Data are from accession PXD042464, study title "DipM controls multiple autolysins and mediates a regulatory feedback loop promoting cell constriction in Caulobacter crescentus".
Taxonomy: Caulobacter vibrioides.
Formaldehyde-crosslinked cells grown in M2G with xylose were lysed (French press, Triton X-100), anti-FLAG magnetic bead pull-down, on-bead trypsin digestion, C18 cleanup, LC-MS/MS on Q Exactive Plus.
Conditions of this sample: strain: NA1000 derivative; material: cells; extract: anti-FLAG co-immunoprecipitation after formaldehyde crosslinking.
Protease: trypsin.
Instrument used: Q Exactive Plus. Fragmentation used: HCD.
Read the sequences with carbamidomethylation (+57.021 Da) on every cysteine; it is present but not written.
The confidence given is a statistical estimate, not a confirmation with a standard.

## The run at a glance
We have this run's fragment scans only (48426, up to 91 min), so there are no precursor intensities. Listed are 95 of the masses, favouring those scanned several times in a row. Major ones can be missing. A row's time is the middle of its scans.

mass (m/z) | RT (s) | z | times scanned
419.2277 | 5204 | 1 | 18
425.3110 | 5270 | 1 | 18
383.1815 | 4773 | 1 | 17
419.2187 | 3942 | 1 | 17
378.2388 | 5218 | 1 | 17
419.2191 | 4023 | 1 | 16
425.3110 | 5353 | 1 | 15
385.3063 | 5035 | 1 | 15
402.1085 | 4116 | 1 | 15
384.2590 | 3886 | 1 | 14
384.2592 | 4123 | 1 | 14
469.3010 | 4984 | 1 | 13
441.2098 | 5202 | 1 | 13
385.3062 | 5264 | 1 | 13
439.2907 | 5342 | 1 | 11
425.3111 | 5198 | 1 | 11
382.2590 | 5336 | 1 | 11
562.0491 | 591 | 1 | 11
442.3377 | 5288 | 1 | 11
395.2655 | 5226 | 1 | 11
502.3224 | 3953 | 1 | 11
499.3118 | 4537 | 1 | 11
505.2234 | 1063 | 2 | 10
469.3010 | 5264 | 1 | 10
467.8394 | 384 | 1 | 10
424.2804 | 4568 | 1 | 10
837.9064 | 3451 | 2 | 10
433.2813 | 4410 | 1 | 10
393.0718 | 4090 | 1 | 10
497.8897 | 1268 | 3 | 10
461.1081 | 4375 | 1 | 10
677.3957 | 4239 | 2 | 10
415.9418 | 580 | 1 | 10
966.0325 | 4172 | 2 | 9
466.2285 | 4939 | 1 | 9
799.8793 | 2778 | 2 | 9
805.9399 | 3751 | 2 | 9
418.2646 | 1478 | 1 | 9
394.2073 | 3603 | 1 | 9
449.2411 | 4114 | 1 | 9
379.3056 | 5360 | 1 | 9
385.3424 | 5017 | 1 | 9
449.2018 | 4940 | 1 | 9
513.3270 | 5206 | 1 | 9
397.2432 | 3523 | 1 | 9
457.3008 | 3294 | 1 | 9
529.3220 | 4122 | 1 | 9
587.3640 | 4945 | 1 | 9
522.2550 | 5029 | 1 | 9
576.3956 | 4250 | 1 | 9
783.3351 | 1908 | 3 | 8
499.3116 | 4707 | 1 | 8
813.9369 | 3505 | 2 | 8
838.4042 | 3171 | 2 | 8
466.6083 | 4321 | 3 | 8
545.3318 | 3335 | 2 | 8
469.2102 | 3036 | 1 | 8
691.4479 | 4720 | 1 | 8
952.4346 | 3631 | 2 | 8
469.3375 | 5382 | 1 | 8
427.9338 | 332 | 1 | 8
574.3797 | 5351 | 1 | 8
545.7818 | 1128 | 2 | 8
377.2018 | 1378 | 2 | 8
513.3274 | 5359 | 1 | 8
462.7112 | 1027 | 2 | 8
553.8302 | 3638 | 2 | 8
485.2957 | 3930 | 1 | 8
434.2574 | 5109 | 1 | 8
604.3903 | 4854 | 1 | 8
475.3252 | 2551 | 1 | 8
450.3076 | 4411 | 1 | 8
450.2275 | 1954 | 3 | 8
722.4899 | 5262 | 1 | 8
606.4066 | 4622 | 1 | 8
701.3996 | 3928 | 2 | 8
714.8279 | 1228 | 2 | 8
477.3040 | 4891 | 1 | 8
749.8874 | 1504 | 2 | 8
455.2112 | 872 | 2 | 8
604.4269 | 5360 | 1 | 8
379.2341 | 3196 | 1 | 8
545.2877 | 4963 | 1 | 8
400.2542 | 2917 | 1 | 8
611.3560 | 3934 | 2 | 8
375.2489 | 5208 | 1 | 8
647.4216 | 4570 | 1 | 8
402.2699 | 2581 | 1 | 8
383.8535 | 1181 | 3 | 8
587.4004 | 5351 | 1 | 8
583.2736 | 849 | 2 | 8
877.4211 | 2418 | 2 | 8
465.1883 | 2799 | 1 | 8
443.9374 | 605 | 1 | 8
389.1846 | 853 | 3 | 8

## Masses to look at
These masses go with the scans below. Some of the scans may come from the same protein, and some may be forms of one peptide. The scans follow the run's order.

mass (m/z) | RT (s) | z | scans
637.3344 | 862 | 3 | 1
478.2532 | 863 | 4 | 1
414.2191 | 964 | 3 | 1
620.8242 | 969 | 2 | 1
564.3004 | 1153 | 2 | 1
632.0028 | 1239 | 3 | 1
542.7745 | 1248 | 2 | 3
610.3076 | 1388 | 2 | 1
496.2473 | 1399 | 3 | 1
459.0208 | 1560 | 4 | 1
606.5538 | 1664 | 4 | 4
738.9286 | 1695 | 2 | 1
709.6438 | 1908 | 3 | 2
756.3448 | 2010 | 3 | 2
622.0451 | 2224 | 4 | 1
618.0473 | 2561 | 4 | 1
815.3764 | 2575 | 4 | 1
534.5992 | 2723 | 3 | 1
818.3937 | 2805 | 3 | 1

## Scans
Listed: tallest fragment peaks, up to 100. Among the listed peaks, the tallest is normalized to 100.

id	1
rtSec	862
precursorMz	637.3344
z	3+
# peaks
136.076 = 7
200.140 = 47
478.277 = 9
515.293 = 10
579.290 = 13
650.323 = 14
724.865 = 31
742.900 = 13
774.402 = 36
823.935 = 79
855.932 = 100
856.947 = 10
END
Matched peaks:
ion	m/z
y(5)	579.290
y(6)	650.323
y(15)²⁺	724.865
y(16)²⁺	774.402
y(17)²⁺	855.932
b(2)	200.140
y(5)-CH4SO	515.293
y(17)-CH4SO²⁺	823.935
b(16)-NH3²⁺	742.900
imm(Y)	136.076
Proposed peptide: AKYVGRPASASTAAGLM(+15.99)SR
P(correct): 0.90
Alternatives: none found
Source protein: 2-oxoglutarate dehydrogenase E1 component (sucA, A0A0H3C4B5)

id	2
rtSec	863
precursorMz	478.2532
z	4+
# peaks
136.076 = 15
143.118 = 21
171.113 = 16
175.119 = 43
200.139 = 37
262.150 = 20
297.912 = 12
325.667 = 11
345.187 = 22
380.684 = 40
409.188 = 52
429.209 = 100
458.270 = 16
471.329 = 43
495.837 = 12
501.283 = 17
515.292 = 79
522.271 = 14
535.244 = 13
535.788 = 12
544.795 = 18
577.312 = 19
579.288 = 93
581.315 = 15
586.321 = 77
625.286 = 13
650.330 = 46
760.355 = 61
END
The same neutral mass as scan 1, in a different charge state and at about the same time. Shared peaks include scan 1's b(2), y(5) and y(6).
Matched peaks:
ion	m/z
y(1)	175.119
y(2)	262.150
y(3)	409.188
y(4)	522.271
y(5)	579.288
y(6)	650.330
y(6)²⁺	325.667
b(2)	200.139
b(10)²⁺	501.283
b(11)²⁺	544.795
y(4)-CH4SO	458.270
y(5)-CH4SO	515.292
b(3)-H2O	345.187
b(11)-H2O²⁺	535.788
b(12)-H2O²⁺	586.321
GL-CO internal	143.118
GL internal	171.113
imm(Y)	136.076
Proposed peptide: AKYVGRPASASTAAGLM(+15.99)SR
P(correct): 0.99
Alternatives: none found
Source protein: 2-oxoglutarate dehydrogenase E1 component (sucA, A0A0H3C4B5)

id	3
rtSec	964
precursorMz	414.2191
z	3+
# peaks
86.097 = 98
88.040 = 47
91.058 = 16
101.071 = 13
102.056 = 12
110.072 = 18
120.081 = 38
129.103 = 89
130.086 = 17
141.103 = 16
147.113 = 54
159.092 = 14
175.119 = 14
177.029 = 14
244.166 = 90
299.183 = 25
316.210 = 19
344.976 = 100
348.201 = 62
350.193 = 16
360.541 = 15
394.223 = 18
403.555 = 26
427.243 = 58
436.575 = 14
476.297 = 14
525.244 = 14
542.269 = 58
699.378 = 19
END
Matched peaks:
ion	m/z
y(1)	147.113
y(2)	244.166
y(6)	699.378
y(6)²⁺	350.193
b(3)	299.183
b(4)	427.243
b(5)	542.269
y(1)-H2O	129.103
y(1)-NH3	130.086
b(5)-NH3	525.244
imm(D)	88.040
imm(Q)	101.071
imm(W)	159.092
Proposed peptide: RAAQDPAWTPK
P(correct): 0.99
Alternatives: none found
Source protein: 2-oxoglutarate dehydrogenase E1 component (sucA, A0A0H3C4B5)

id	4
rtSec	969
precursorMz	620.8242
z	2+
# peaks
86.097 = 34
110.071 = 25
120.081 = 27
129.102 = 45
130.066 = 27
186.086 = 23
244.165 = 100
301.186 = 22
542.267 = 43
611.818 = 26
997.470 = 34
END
Matched peaks:
ion	m/z
y(2)	244.165
b(5)	542.267
b(9)	997.470
y(1)-H2O	129.102
precursor-H2O²⁺	611.818
Proposed peptide: RAAQDPAWTPK
P(correct): 0.60
Alternatives: none found
Source protein: 2-oxoglutarate dehydrogenase E1 component (sucA, A0A0H3C4B5), if the peptide is right

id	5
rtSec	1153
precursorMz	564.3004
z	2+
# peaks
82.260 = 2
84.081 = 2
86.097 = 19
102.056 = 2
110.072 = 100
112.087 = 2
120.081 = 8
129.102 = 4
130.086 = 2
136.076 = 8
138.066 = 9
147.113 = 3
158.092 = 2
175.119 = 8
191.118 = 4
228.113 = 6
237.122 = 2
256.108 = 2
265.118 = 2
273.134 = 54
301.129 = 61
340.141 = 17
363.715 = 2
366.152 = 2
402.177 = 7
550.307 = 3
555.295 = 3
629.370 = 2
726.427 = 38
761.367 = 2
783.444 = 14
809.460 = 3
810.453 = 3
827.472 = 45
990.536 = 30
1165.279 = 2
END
Matched peaks:
ion	m/z
y(1)	175.119
y(5)	629.370
y(6)	726.427
y(6)²⁺	363.715
y(7)	827.472
y(8)	990.536
b(2)	301.129
b(3)	402.177
y(1)-NH3	158.092
y(7)-H2O	809.460
y(7)-NH3	810.453
a(2)	273.134
precursor-H2O²⁺	555.295
YT-CO internal	237.122
YT internal	265.118
imm(L/I)	86.097
imm(H)	110.072
imm(R-NH3)	112.087
imm(Y)	136.076
Proposed peptide: HYTPLNNIR
P(correct): 0.99
Alternatives: none found
Source protein: 2-oxoglutarate dehydrogenase E1 component (sucA, A0A0H3C4B5)

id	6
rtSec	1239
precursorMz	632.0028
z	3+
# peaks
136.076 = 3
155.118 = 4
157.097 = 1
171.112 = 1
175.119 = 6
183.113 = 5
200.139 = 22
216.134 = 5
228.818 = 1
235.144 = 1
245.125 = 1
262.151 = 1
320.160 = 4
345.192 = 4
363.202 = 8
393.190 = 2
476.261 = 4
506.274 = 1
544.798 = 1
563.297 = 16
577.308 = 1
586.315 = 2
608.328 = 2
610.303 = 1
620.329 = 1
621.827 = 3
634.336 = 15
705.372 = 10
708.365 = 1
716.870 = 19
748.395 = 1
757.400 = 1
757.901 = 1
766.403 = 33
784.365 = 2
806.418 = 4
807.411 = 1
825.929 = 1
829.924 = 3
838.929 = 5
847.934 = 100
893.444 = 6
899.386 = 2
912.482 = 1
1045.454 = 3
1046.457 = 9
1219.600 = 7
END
Relative to scan 1, the neutral mass is about 15.99 Da lighter. Recurring here: that scan's b(2). Moved by the same mass, divided by the ion's charge: that scan's y(5) to 563.297, y(6) to 634.336, y(15)²⁺ to 716.870, y(16)²⁺ to 766.403, y(17)²⁺ to 847.934.
Matched peaks:
ion	m/z
y(1)	175.119
y(2)	262.151
y(3)	393.190
y(4)	506.274
y(5)	563.297
y(6)	634.336
y(7)	705.372
y(8)	806.418
y(9)	893.444
y(13)	1219.600
y(13)²⁺	610.303
y(15)²⁺	716.870
y(16)²⁺	766.403
y(17)²⁺	847.934
y(18)³⁺	608.328
b(2)	200.139
b(3)	363.202
b(11)²⁺	544.798
y(2)-NH3	245.125
y(16)-H2O²⁺	757.400
y(17)-H2O²⁺	838.929
b(2)-NH3	183.113
b(3)-H2O	345.192
b(12)-H2O²⁺	586.315
b(13)-H2O²⁺	621.827
VG internal	157.097
GL internal	171.112
YVG internal	320.160
YVGR internal	476.261
imm(Y)	136.076
y(16)-H2O²⁺ M+1	757.901
Proposed peptide: AKYVGRPASASTAAGLMSR
P(correct): 0.99
Alternatives: none found
Source protein: 2-oxoglutarate dehydrogenase E1 component (sucA, A0A0H3C4B5)

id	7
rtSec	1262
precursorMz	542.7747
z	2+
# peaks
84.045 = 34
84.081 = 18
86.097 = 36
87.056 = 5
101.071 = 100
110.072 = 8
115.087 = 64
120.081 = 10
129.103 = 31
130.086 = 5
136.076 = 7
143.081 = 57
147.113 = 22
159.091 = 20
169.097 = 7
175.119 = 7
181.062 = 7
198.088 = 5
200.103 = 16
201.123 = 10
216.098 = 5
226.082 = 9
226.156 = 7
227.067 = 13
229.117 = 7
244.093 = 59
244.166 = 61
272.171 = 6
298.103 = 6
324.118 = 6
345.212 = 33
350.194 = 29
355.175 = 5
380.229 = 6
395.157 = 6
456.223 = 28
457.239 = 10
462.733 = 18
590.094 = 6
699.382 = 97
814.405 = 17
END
Relative to scan 3, this peptide measures about 156.10 Da lighter. Shared peaks include that scan's y(1), y(2), y(6) and y(6)²⁺. Shifted by that mass: scan 3's b(3) to 143.081 (b(2) here).
Matched peaks:
ion	m/z
y(1)	147.113
y(2)	244.166
y(3)	345.212
y(6)	699.382
y(6)²⁺	350.194
y(7)	814.405
b(2)	143.081
y(1)-H2O	129.103
y(1)-NH3	130.086
y(2)-H2O	226.156
y(8)-H2O²⁺	462.733
a(2)	115.087
PA internal	169.097
AQ internal	200.103
QD-CO internal	216.098
QD internal	244.093
PAW internal	355.175
PAWT internal	456.223
imm(Q-NH3)	84.045
imm(K-NH3)	84.081
imm(Q)	101.071
imm(W)	159.091
Proposed peptide: AAQDPAWTPK
P(correct): 0.99
Alternatives: none found
Source protein: 2-oxoglutarate dehydrogenase E1 component (sucA, A0A0H3C4B5)

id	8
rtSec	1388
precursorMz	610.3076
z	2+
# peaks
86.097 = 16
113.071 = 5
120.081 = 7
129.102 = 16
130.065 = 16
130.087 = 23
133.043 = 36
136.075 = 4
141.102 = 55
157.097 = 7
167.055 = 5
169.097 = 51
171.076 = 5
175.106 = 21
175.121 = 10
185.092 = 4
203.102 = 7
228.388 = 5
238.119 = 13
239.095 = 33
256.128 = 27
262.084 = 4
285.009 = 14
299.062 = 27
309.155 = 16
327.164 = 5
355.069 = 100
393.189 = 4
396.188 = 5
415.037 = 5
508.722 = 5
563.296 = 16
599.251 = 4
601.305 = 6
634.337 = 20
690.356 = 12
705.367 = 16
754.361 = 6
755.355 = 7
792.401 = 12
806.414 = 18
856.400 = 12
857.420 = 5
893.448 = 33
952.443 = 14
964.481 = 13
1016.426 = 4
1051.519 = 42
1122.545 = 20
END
Compared with scan 6, this peptide measures about 674.39 Da lighter. Shared peaks include that scan's y(1), y(3), y(5), y(6), y(7), y(8) and y(9).
Matched peaks:
ion	m/z
y(1)	175.121
y(3)	393.189
y(5)	563.296
y(6)	634.337
y(7)	705.367
y(8)	806.414
y(9)	893.448
y(10)	964.481
y(11)	1051.519
y(12)	1122.545
b(2)	169.097
b(3)	256.128
b(4)	327.164
b(3)-H2O	238.119
b(4)-H2O	309.155
b(5)-H2O	396.188
a(2)	141.102
precursor-H2O²⁺	601.305
imm(L/I)	86.097
Proposed peptide: PASASTAAGLMSR
P(correct): 0.99
Alternatives: none found
Source protein: 2-oxoglutarate dehydrogenase E1 component (sucA, A0A0H3C4B5)

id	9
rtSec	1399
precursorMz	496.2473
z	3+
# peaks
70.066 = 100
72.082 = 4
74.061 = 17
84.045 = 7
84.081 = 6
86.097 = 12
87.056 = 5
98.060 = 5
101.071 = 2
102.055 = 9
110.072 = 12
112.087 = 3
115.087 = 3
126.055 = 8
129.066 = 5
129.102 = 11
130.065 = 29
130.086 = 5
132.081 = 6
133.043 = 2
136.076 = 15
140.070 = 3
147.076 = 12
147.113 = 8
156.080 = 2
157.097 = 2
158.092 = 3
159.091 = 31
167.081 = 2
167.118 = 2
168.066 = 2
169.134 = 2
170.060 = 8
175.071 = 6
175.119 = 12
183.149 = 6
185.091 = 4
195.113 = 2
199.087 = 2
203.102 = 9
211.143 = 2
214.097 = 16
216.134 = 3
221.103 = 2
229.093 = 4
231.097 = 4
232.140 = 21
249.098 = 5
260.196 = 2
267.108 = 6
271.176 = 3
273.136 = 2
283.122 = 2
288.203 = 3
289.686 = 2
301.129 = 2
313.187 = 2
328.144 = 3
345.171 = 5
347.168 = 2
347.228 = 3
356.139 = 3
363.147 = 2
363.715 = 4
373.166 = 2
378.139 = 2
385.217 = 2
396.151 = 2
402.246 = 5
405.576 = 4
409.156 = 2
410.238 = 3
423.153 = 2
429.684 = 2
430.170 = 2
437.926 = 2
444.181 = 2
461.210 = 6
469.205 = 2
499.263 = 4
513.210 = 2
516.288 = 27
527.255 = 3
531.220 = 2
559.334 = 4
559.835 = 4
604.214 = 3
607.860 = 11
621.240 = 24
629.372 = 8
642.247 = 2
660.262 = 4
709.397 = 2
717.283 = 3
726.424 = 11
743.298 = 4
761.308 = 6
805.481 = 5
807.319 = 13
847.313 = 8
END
Against scan 5, this peptide measures about 359.13 Da heavier. The peaks in common include scan 5's y(1), y(5), y(6) and y(6)²⁺. Shifted by that mass: scan 5's b(2) to 660.262 (b(5) here), b(3) to 761.308 (b(6) here).
Matched peaks:
ion	m/z
y(1)	175.119
y(2)	288.203
y(3)	402.246
y(4)	516.288
y(5)	629.372
y(6)	726.424
y(6)²⁺	363.715
b(2)	231.097
b(5)	660.262
b(6)	761.308
b(7)²⁺	429.684
y(1)-NH3	158.092
y(2)-NH3	271.176
y(3)-NH3	385.217
y(4)-NH3	499.263
y(6)-NH3	709.397
b(5)-H2O	642.247
b(6)-H2O	743.298
a(1)	74.061
a(2)	203.102
PL-CO internal	183.149
PL internal	211.143
NN internal	229.093
EH-H2O internal	249.098
EH internal	267.108
HY-CO internal	273.136
HY internal	301.129
EEH-H2O internal	378.139
EEH internal	396.151
EHY internal	430.170
EHYT internal	531.220
imm(P)	70.066
imm(E-H2O)	84.045
imm(L/I)	86.097
imm(N)	87.056
imm(E)	102.055
imm(H)	110.072
imm(R-NH3)	112.087
imm(Y)	136.076
Proposed peptide: TEEHYTPLNNIR
P(correct): 0.99
Alternatives: none found
Source protein: 2-oxoglutarate dehydrogenase E1 component (sucA, A0A0H3C4B5)
Likely interfering peptide: WWCNDGR [z=2] - y(2) 232.140, y(3) 347.168, b(2) 373.166, y(4) 461.210, y(5) 621.240, y(6) 807.319

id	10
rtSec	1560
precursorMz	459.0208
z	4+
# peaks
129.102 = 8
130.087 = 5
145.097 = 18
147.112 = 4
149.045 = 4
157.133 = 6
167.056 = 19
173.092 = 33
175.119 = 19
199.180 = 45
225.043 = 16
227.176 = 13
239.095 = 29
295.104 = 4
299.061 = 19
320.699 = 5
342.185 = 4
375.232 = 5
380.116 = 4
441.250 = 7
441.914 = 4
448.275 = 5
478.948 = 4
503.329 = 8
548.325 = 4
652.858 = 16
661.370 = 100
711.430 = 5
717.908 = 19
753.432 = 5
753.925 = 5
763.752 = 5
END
Matched peaks:
ion	m/z
y(1)	175.119
y(3)	375.232
y(4)	503.329
y(5)²⁺	320.699
y(6)	711.430
y(9)²⁺	548.325
y(11)²⁺	661.370
y(11)³⁺	441.250
y(12)²⁺	717.908
y(12)³⁺	478.948
y(13)²⁺	753.432
b(2)	227.176
y(11)-NH3²⁺	652.858
a(2)	199.180
TA-CO internal	145.097
TA internal	173.092
Proposed peptide: LITAIPERIDAHKTVR
P(correct): 0.90
Alternatives: none found
Source protein: 2-oxoglutarate dehydrogenase E1 component (sucA, A0A0H3C4B5)

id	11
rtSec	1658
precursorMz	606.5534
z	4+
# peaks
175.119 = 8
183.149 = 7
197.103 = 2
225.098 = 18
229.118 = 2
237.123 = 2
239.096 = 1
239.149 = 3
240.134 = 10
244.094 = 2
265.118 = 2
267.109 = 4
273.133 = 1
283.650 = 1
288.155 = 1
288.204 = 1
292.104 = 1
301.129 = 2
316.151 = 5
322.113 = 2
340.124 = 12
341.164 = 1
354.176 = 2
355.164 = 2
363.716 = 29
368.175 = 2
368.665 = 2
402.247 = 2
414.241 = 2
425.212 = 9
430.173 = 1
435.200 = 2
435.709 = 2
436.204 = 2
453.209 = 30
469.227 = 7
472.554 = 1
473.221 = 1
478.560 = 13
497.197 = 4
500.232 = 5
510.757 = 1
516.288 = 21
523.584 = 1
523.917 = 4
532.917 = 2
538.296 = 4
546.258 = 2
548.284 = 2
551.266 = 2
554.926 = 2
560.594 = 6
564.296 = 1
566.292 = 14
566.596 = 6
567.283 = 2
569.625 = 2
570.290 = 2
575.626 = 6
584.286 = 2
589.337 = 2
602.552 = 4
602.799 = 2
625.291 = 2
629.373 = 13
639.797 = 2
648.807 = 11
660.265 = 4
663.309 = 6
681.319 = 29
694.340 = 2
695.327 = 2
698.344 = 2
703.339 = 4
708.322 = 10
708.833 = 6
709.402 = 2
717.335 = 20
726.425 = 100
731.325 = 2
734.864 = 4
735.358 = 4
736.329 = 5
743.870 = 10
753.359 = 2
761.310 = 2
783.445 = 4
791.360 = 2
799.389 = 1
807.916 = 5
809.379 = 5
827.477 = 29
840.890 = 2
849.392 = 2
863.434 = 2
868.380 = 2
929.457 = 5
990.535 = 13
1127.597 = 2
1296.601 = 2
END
Against scan 9, this peptide measures about 936.46 Da heavier. The peaks in common include that scan's y(1), y(2), y(3), y(4), y(5), y(6) and y(6)²⁺.
Matched peaks:
ion	m/z
y(1)	175.119
y(2)	288.204
y(3)	402.247
y(4)	516.288
y(5)	629.373
y(6)	726.425
y(6)²⁺	363.716
y(7)	827.477
y(7)²⁺	414.241
y(8)	990.535
y(9)	1127.597
y(9)²⁺	564.296
y(12)²⁺	743.870
y(13)²⁺	807.916
y(15)²⁺	929.457
b(2)	225.098
b(3)	340.124
b(4)	453.209
b(5)	566.292
b(5)²⁺	283.650
b(6)	681.319
b(6)²⁺	341.164
b(7)	809.379
b(10)²⁺	584.286
b(11)	1296.601
b(11)²⁺	648.807
b(12)²⁺	717.335
b(12)³⁺	478.560
b(13)³⁺	532.917
b(14)²⁺	849.392
b(14)³⁺	566.596
y(6)-NH3	709.402
y(12)-H2O²⁺	734.864
y(12)-NH3²⁺	735.358
y(14)-NH3²⁺	863.434
b(3)-H2O	322.113
b(4)-H2O	435.200
b(5)-H2O	548.284
b(6)-H2O	663.309
b(7)-H2O	791.360
b(9)-H2O²⁺	510.757
b(11)-H2O²⁺	639.797
a(2)	197.103
a(4)	425.212
a(5)	538.296
DI internal	229.118
YT-CO internal	237.123
DQ internal	244.094
YT internal	265.118
EH internal	267.109
HY-CO internal	273.133
HY internal	301.129
SDI internal	316.151
EHY internal	430.173
TEEH internal	497.197
Proposed peptide: HSDIIDQKTEEHYTPLNNIR
P(correct): 0.99
Alternatives: none found
Source protein: 2-oxoglutarate dehydrogenase E1 component (sucA, A0A0H3C4B5)

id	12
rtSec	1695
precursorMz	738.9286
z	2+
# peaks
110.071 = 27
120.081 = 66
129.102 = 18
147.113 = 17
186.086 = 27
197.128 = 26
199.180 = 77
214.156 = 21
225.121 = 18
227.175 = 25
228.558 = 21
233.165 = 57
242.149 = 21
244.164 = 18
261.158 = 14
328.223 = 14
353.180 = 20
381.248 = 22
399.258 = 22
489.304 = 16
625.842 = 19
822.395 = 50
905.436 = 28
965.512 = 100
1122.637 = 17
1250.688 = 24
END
Matched peaks:
ion	m/z
y(1)	147.113
y(8)	965.512
y(11)	1250.688
y(11)²⁺	625.842
b(2)	227.175
b(3)	328.223
b(4)	399.258
b(10)	1122.637
y(1)-H2O	129.102
b(4)-H2O	381.248
a(2)	199.180
imm(H)	110.071
Proposed peptide: LITAIPERIDAHK
P(correct): 0.99
Alternatives: none found
Source protein: 2-oxoglutarate dehydrogenase E1 component (sucA, A0A0H3C4B5)

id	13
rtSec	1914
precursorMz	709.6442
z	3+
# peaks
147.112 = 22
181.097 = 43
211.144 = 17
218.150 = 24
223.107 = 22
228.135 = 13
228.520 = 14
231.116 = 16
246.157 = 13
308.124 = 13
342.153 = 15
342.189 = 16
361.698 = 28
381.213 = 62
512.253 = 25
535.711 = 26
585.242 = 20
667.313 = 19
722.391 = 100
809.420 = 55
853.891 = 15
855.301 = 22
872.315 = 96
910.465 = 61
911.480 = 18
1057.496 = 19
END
Matched peaks:
ion	m/z
y(1)	147.112
y(2)	218.150
y(3)	381.213
y(4)	512.253
y(6)	722.391
y(6)²⁺	361.698
y(7)	809.420
y(8)	910.465
y(9)	1057.496
b(3)	342.153
b(5)	585.242
b(8)	872.315
b(10)²⁺	535.711
PL internal	211.144
Proposed peptide: FGHNEGDDPTM(+15.99)TSPLMYAK
P(correct): 0.99
Alternatives: none found
Source protein: 2-oxoglutarate dehydrogenase E1 component (sucA, A0A0H3C4B5)

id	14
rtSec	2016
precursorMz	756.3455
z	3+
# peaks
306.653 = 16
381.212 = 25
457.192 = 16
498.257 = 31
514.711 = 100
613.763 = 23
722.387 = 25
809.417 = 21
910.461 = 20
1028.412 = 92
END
Compared with scan 13, this peptide measures about 140.10 Da heavier. Recurring here: that scan's y(3), y(6), y(7) and y(8).
Matched peaks:
ion	m/z
y(3)	381.212
y(6)	722.387
y(7)	809.417
y(8)	910.461
b(4)	498.257
b(5)²⁺	306.653
b(8)²⁺	457.192
b(9)	1028.412
b(9)²⁺	514.711
b(11)²⁺	613.763
Proposed peptide: RFGHNEGDDPTMTSPLMYAK
P(correct): 0.90
Alternatives: none found
Source protein: 2-oxoglutarate dehydrogenase E1 component (sucA, A0A0H3C4B5)

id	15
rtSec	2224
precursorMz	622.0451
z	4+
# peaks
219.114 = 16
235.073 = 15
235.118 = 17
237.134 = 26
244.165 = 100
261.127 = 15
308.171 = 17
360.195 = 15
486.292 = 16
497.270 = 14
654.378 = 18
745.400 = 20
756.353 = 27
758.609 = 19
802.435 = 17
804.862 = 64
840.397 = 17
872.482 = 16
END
Matched peaks:
ion	m/z
y(8)	840.397
y(15)²⁺	804.862
b(2)	235.073
LVM(+15.99) internal	360.195
Proposed peptide: M(+15.99)SGLVM(+15.99)LLPHGYEGQGPEHSSAR
P(correct): 0.60
Alternatives: none found
Source protein: 2-oxoglutarate dehydrogenase E1 component (sucA, A0A0H3C4B5), if the peptide is right

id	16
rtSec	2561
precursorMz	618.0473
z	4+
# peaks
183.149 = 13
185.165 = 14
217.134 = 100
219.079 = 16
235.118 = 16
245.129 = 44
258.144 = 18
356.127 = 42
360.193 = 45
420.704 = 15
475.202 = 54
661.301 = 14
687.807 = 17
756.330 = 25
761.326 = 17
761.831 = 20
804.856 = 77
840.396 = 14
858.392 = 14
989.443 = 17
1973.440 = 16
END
Matched peaks:
ion	m/z
y(8)	840.396
y(8)²⁺	420.704
y(13)²⁺	687.807
y(14)²⁺	756.330
y(15)²⁺	804.856
y(18)³⁺	661.301
b(2)	219.079
SGL internal	258.144
LVM(+15.99) internal	360.193
Proposed peptide: MSGLVM(+15.99)LLPHGYEGQGPEHSSAR
P(correct): 0.85
Alternatives: none found
Source protein: 2-oxoglutarate dehydrogenase E1 component (sucA, A0A0H3C4B5)

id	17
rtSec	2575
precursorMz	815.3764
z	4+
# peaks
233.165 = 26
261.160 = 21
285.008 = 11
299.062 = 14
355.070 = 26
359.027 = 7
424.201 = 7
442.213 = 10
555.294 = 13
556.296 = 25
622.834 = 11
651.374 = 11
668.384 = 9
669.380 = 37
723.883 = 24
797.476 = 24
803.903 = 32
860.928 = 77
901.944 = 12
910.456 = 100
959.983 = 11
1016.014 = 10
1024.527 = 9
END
Matched peaks:
ion	m/z
y(10)²⁺	622.834
y(12)²⁺	723.883
y(13)²⁺	803.903
y(14)²⁺	860.928
y(15)²⁺	910.456
y(16)²⁺	959.983
b(2)	261.160
y(15)-NH3²⁺	901.944
a(2)	233.165
Proposed peptide: FLQSCAEDNM(+15.99)QVVNCTTPANYFHALRR
P(correct): 0.90
Alternatives: none found
Source protein: 2-oxoglutarate dehydrogenase E1 component (sucA, A0A0H3C4B5)

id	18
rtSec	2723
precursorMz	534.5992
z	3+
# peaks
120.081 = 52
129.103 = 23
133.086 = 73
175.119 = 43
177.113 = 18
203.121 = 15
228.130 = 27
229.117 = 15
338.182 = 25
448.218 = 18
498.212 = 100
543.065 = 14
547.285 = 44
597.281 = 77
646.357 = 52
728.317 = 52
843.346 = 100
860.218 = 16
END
Matched peaks:
ion	m/z
y(1)	175.119
y(2)	338.182
y(3)	498.212
y(4)	597.281
y(5)	728.317
y(6)	843.346
b(4)	448.218
b(5)	547.285
b(6)	646.357
ID internal	229.117
imm(F)	120.081
Proposed peptide: FGKDVVIDMVCYR
P(correct): 0.99
Alternatives: none found
Source protein: 2-oxoglutarate dehydrogenase E1 component (sucA, A0A0H3C4B5)

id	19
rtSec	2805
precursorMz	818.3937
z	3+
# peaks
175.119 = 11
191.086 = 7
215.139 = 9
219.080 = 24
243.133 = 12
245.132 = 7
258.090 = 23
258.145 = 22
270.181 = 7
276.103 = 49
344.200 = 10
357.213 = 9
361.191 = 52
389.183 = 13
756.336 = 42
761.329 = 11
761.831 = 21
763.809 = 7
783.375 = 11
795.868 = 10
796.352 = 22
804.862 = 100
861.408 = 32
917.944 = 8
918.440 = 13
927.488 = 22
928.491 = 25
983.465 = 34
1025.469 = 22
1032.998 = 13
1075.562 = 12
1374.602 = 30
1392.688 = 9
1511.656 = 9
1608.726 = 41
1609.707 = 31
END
Compared with scan 16, the neutral mass is about 16.00 Da lighter. Recurring here: that scan's b(2), y(14)²⁺ and y(15)²⁺.
Matched peaks:
ion	m/z
y(1)	175.119
y(7)	783.375
y(10)	1025.469
y(13)	1374.602
y(14)	1511.656
y(14)²⁺	756.336
y(15)	1608.726
y(15)²⁺	804.862
y(16)²⁺	861.408
y(17)²⁺	917.944
y(18)²⁺	983.465
y(19)²⁺	1032.998
b(2)	219.080
b(3)	276.103
b(4)	389.183
y(15)-NH3²⁺	796.352
b(3)-H2O	258.090
a(2)	191.086
a(4)	361.191
ML internal	245.132
SGL internal	258.145
GLV internal	270.181
LVM internal	344.200
SGLV internal	357.213
y(17)²⁺ M+1	918.440
Proposed peptide: MSGLVMLLPHGYEGQGPEHSSAR
P(correct): 0.99
Alternatives: none found
Source protein: 2-oxoglutarate dehydrogenase E1 component (sucA, A0A0H3C4B5)

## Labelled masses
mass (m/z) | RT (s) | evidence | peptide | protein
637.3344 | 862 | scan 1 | AKYVGRPASASTAAGLM(+15.99)SR | sucA
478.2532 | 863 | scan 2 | AKYVGRPASASTAAGLM(+15.99)SR | sucA
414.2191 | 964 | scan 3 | RAAQDPAWTPK | sucA
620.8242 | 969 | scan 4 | RAAQDPAWTPK (uncertain) | sucA, if the peptide is right
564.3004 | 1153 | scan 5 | HYTPLNNIR | sucA
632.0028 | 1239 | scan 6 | AKYVGRPASASTAAGLMSR | sucA
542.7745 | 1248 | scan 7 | AAQDPAWTPK | sucA
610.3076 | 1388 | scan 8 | PASASTAAGLMSR | sucA
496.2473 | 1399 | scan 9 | TEEHYTPLNNIR | sucA
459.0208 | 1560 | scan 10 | LITAIPERIDAHKTVR | sucA
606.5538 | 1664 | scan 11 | HSDIIDQKTEEHYTPLNNIR | sucA
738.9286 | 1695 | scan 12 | LITAIPERIDAHK | sucA
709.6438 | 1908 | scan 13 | FGHNEGDDPTM(+15.99)TSPLMYAK | sucA
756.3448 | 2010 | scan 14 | RFGHNEGDDPTMTSPLMYAK | sucA
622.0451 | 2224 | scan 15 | M(+15.99)SGLVM(+15.99)LLPHGYEGQGPEHSSAR (uncertain) | sucA, if the peptide is right
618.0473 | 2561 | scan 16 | MSGLVM(+15.99)LLPHGYEGQGPEHSSAR | sucA
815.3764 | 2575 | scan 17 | FLQSCAEDNM(+15.99)QVVNCTTPANYFHALRR | sucA
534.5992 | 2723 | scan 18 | FGKDVVIDMVCYR | sucA
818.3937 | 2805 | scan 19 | MSGLVMLLPHGYEGQGPEHSSAR | sucA

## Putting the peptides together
- Scans 1, 2, 3, 5, 6, 7, 8, 9, 10, 11, 12, 13, 14, 16, 17, 18 and 19: 14 peptides of 2-oxoglutarate dehydrogenase E1 component (sucA, A0A0H3C4B5). These scans cover residues 60-70, 483-515, 602-617, 669-688, 753-775, 779-805 and 955-973 of its 987 residues. Scans 4 and 15 may belong here too.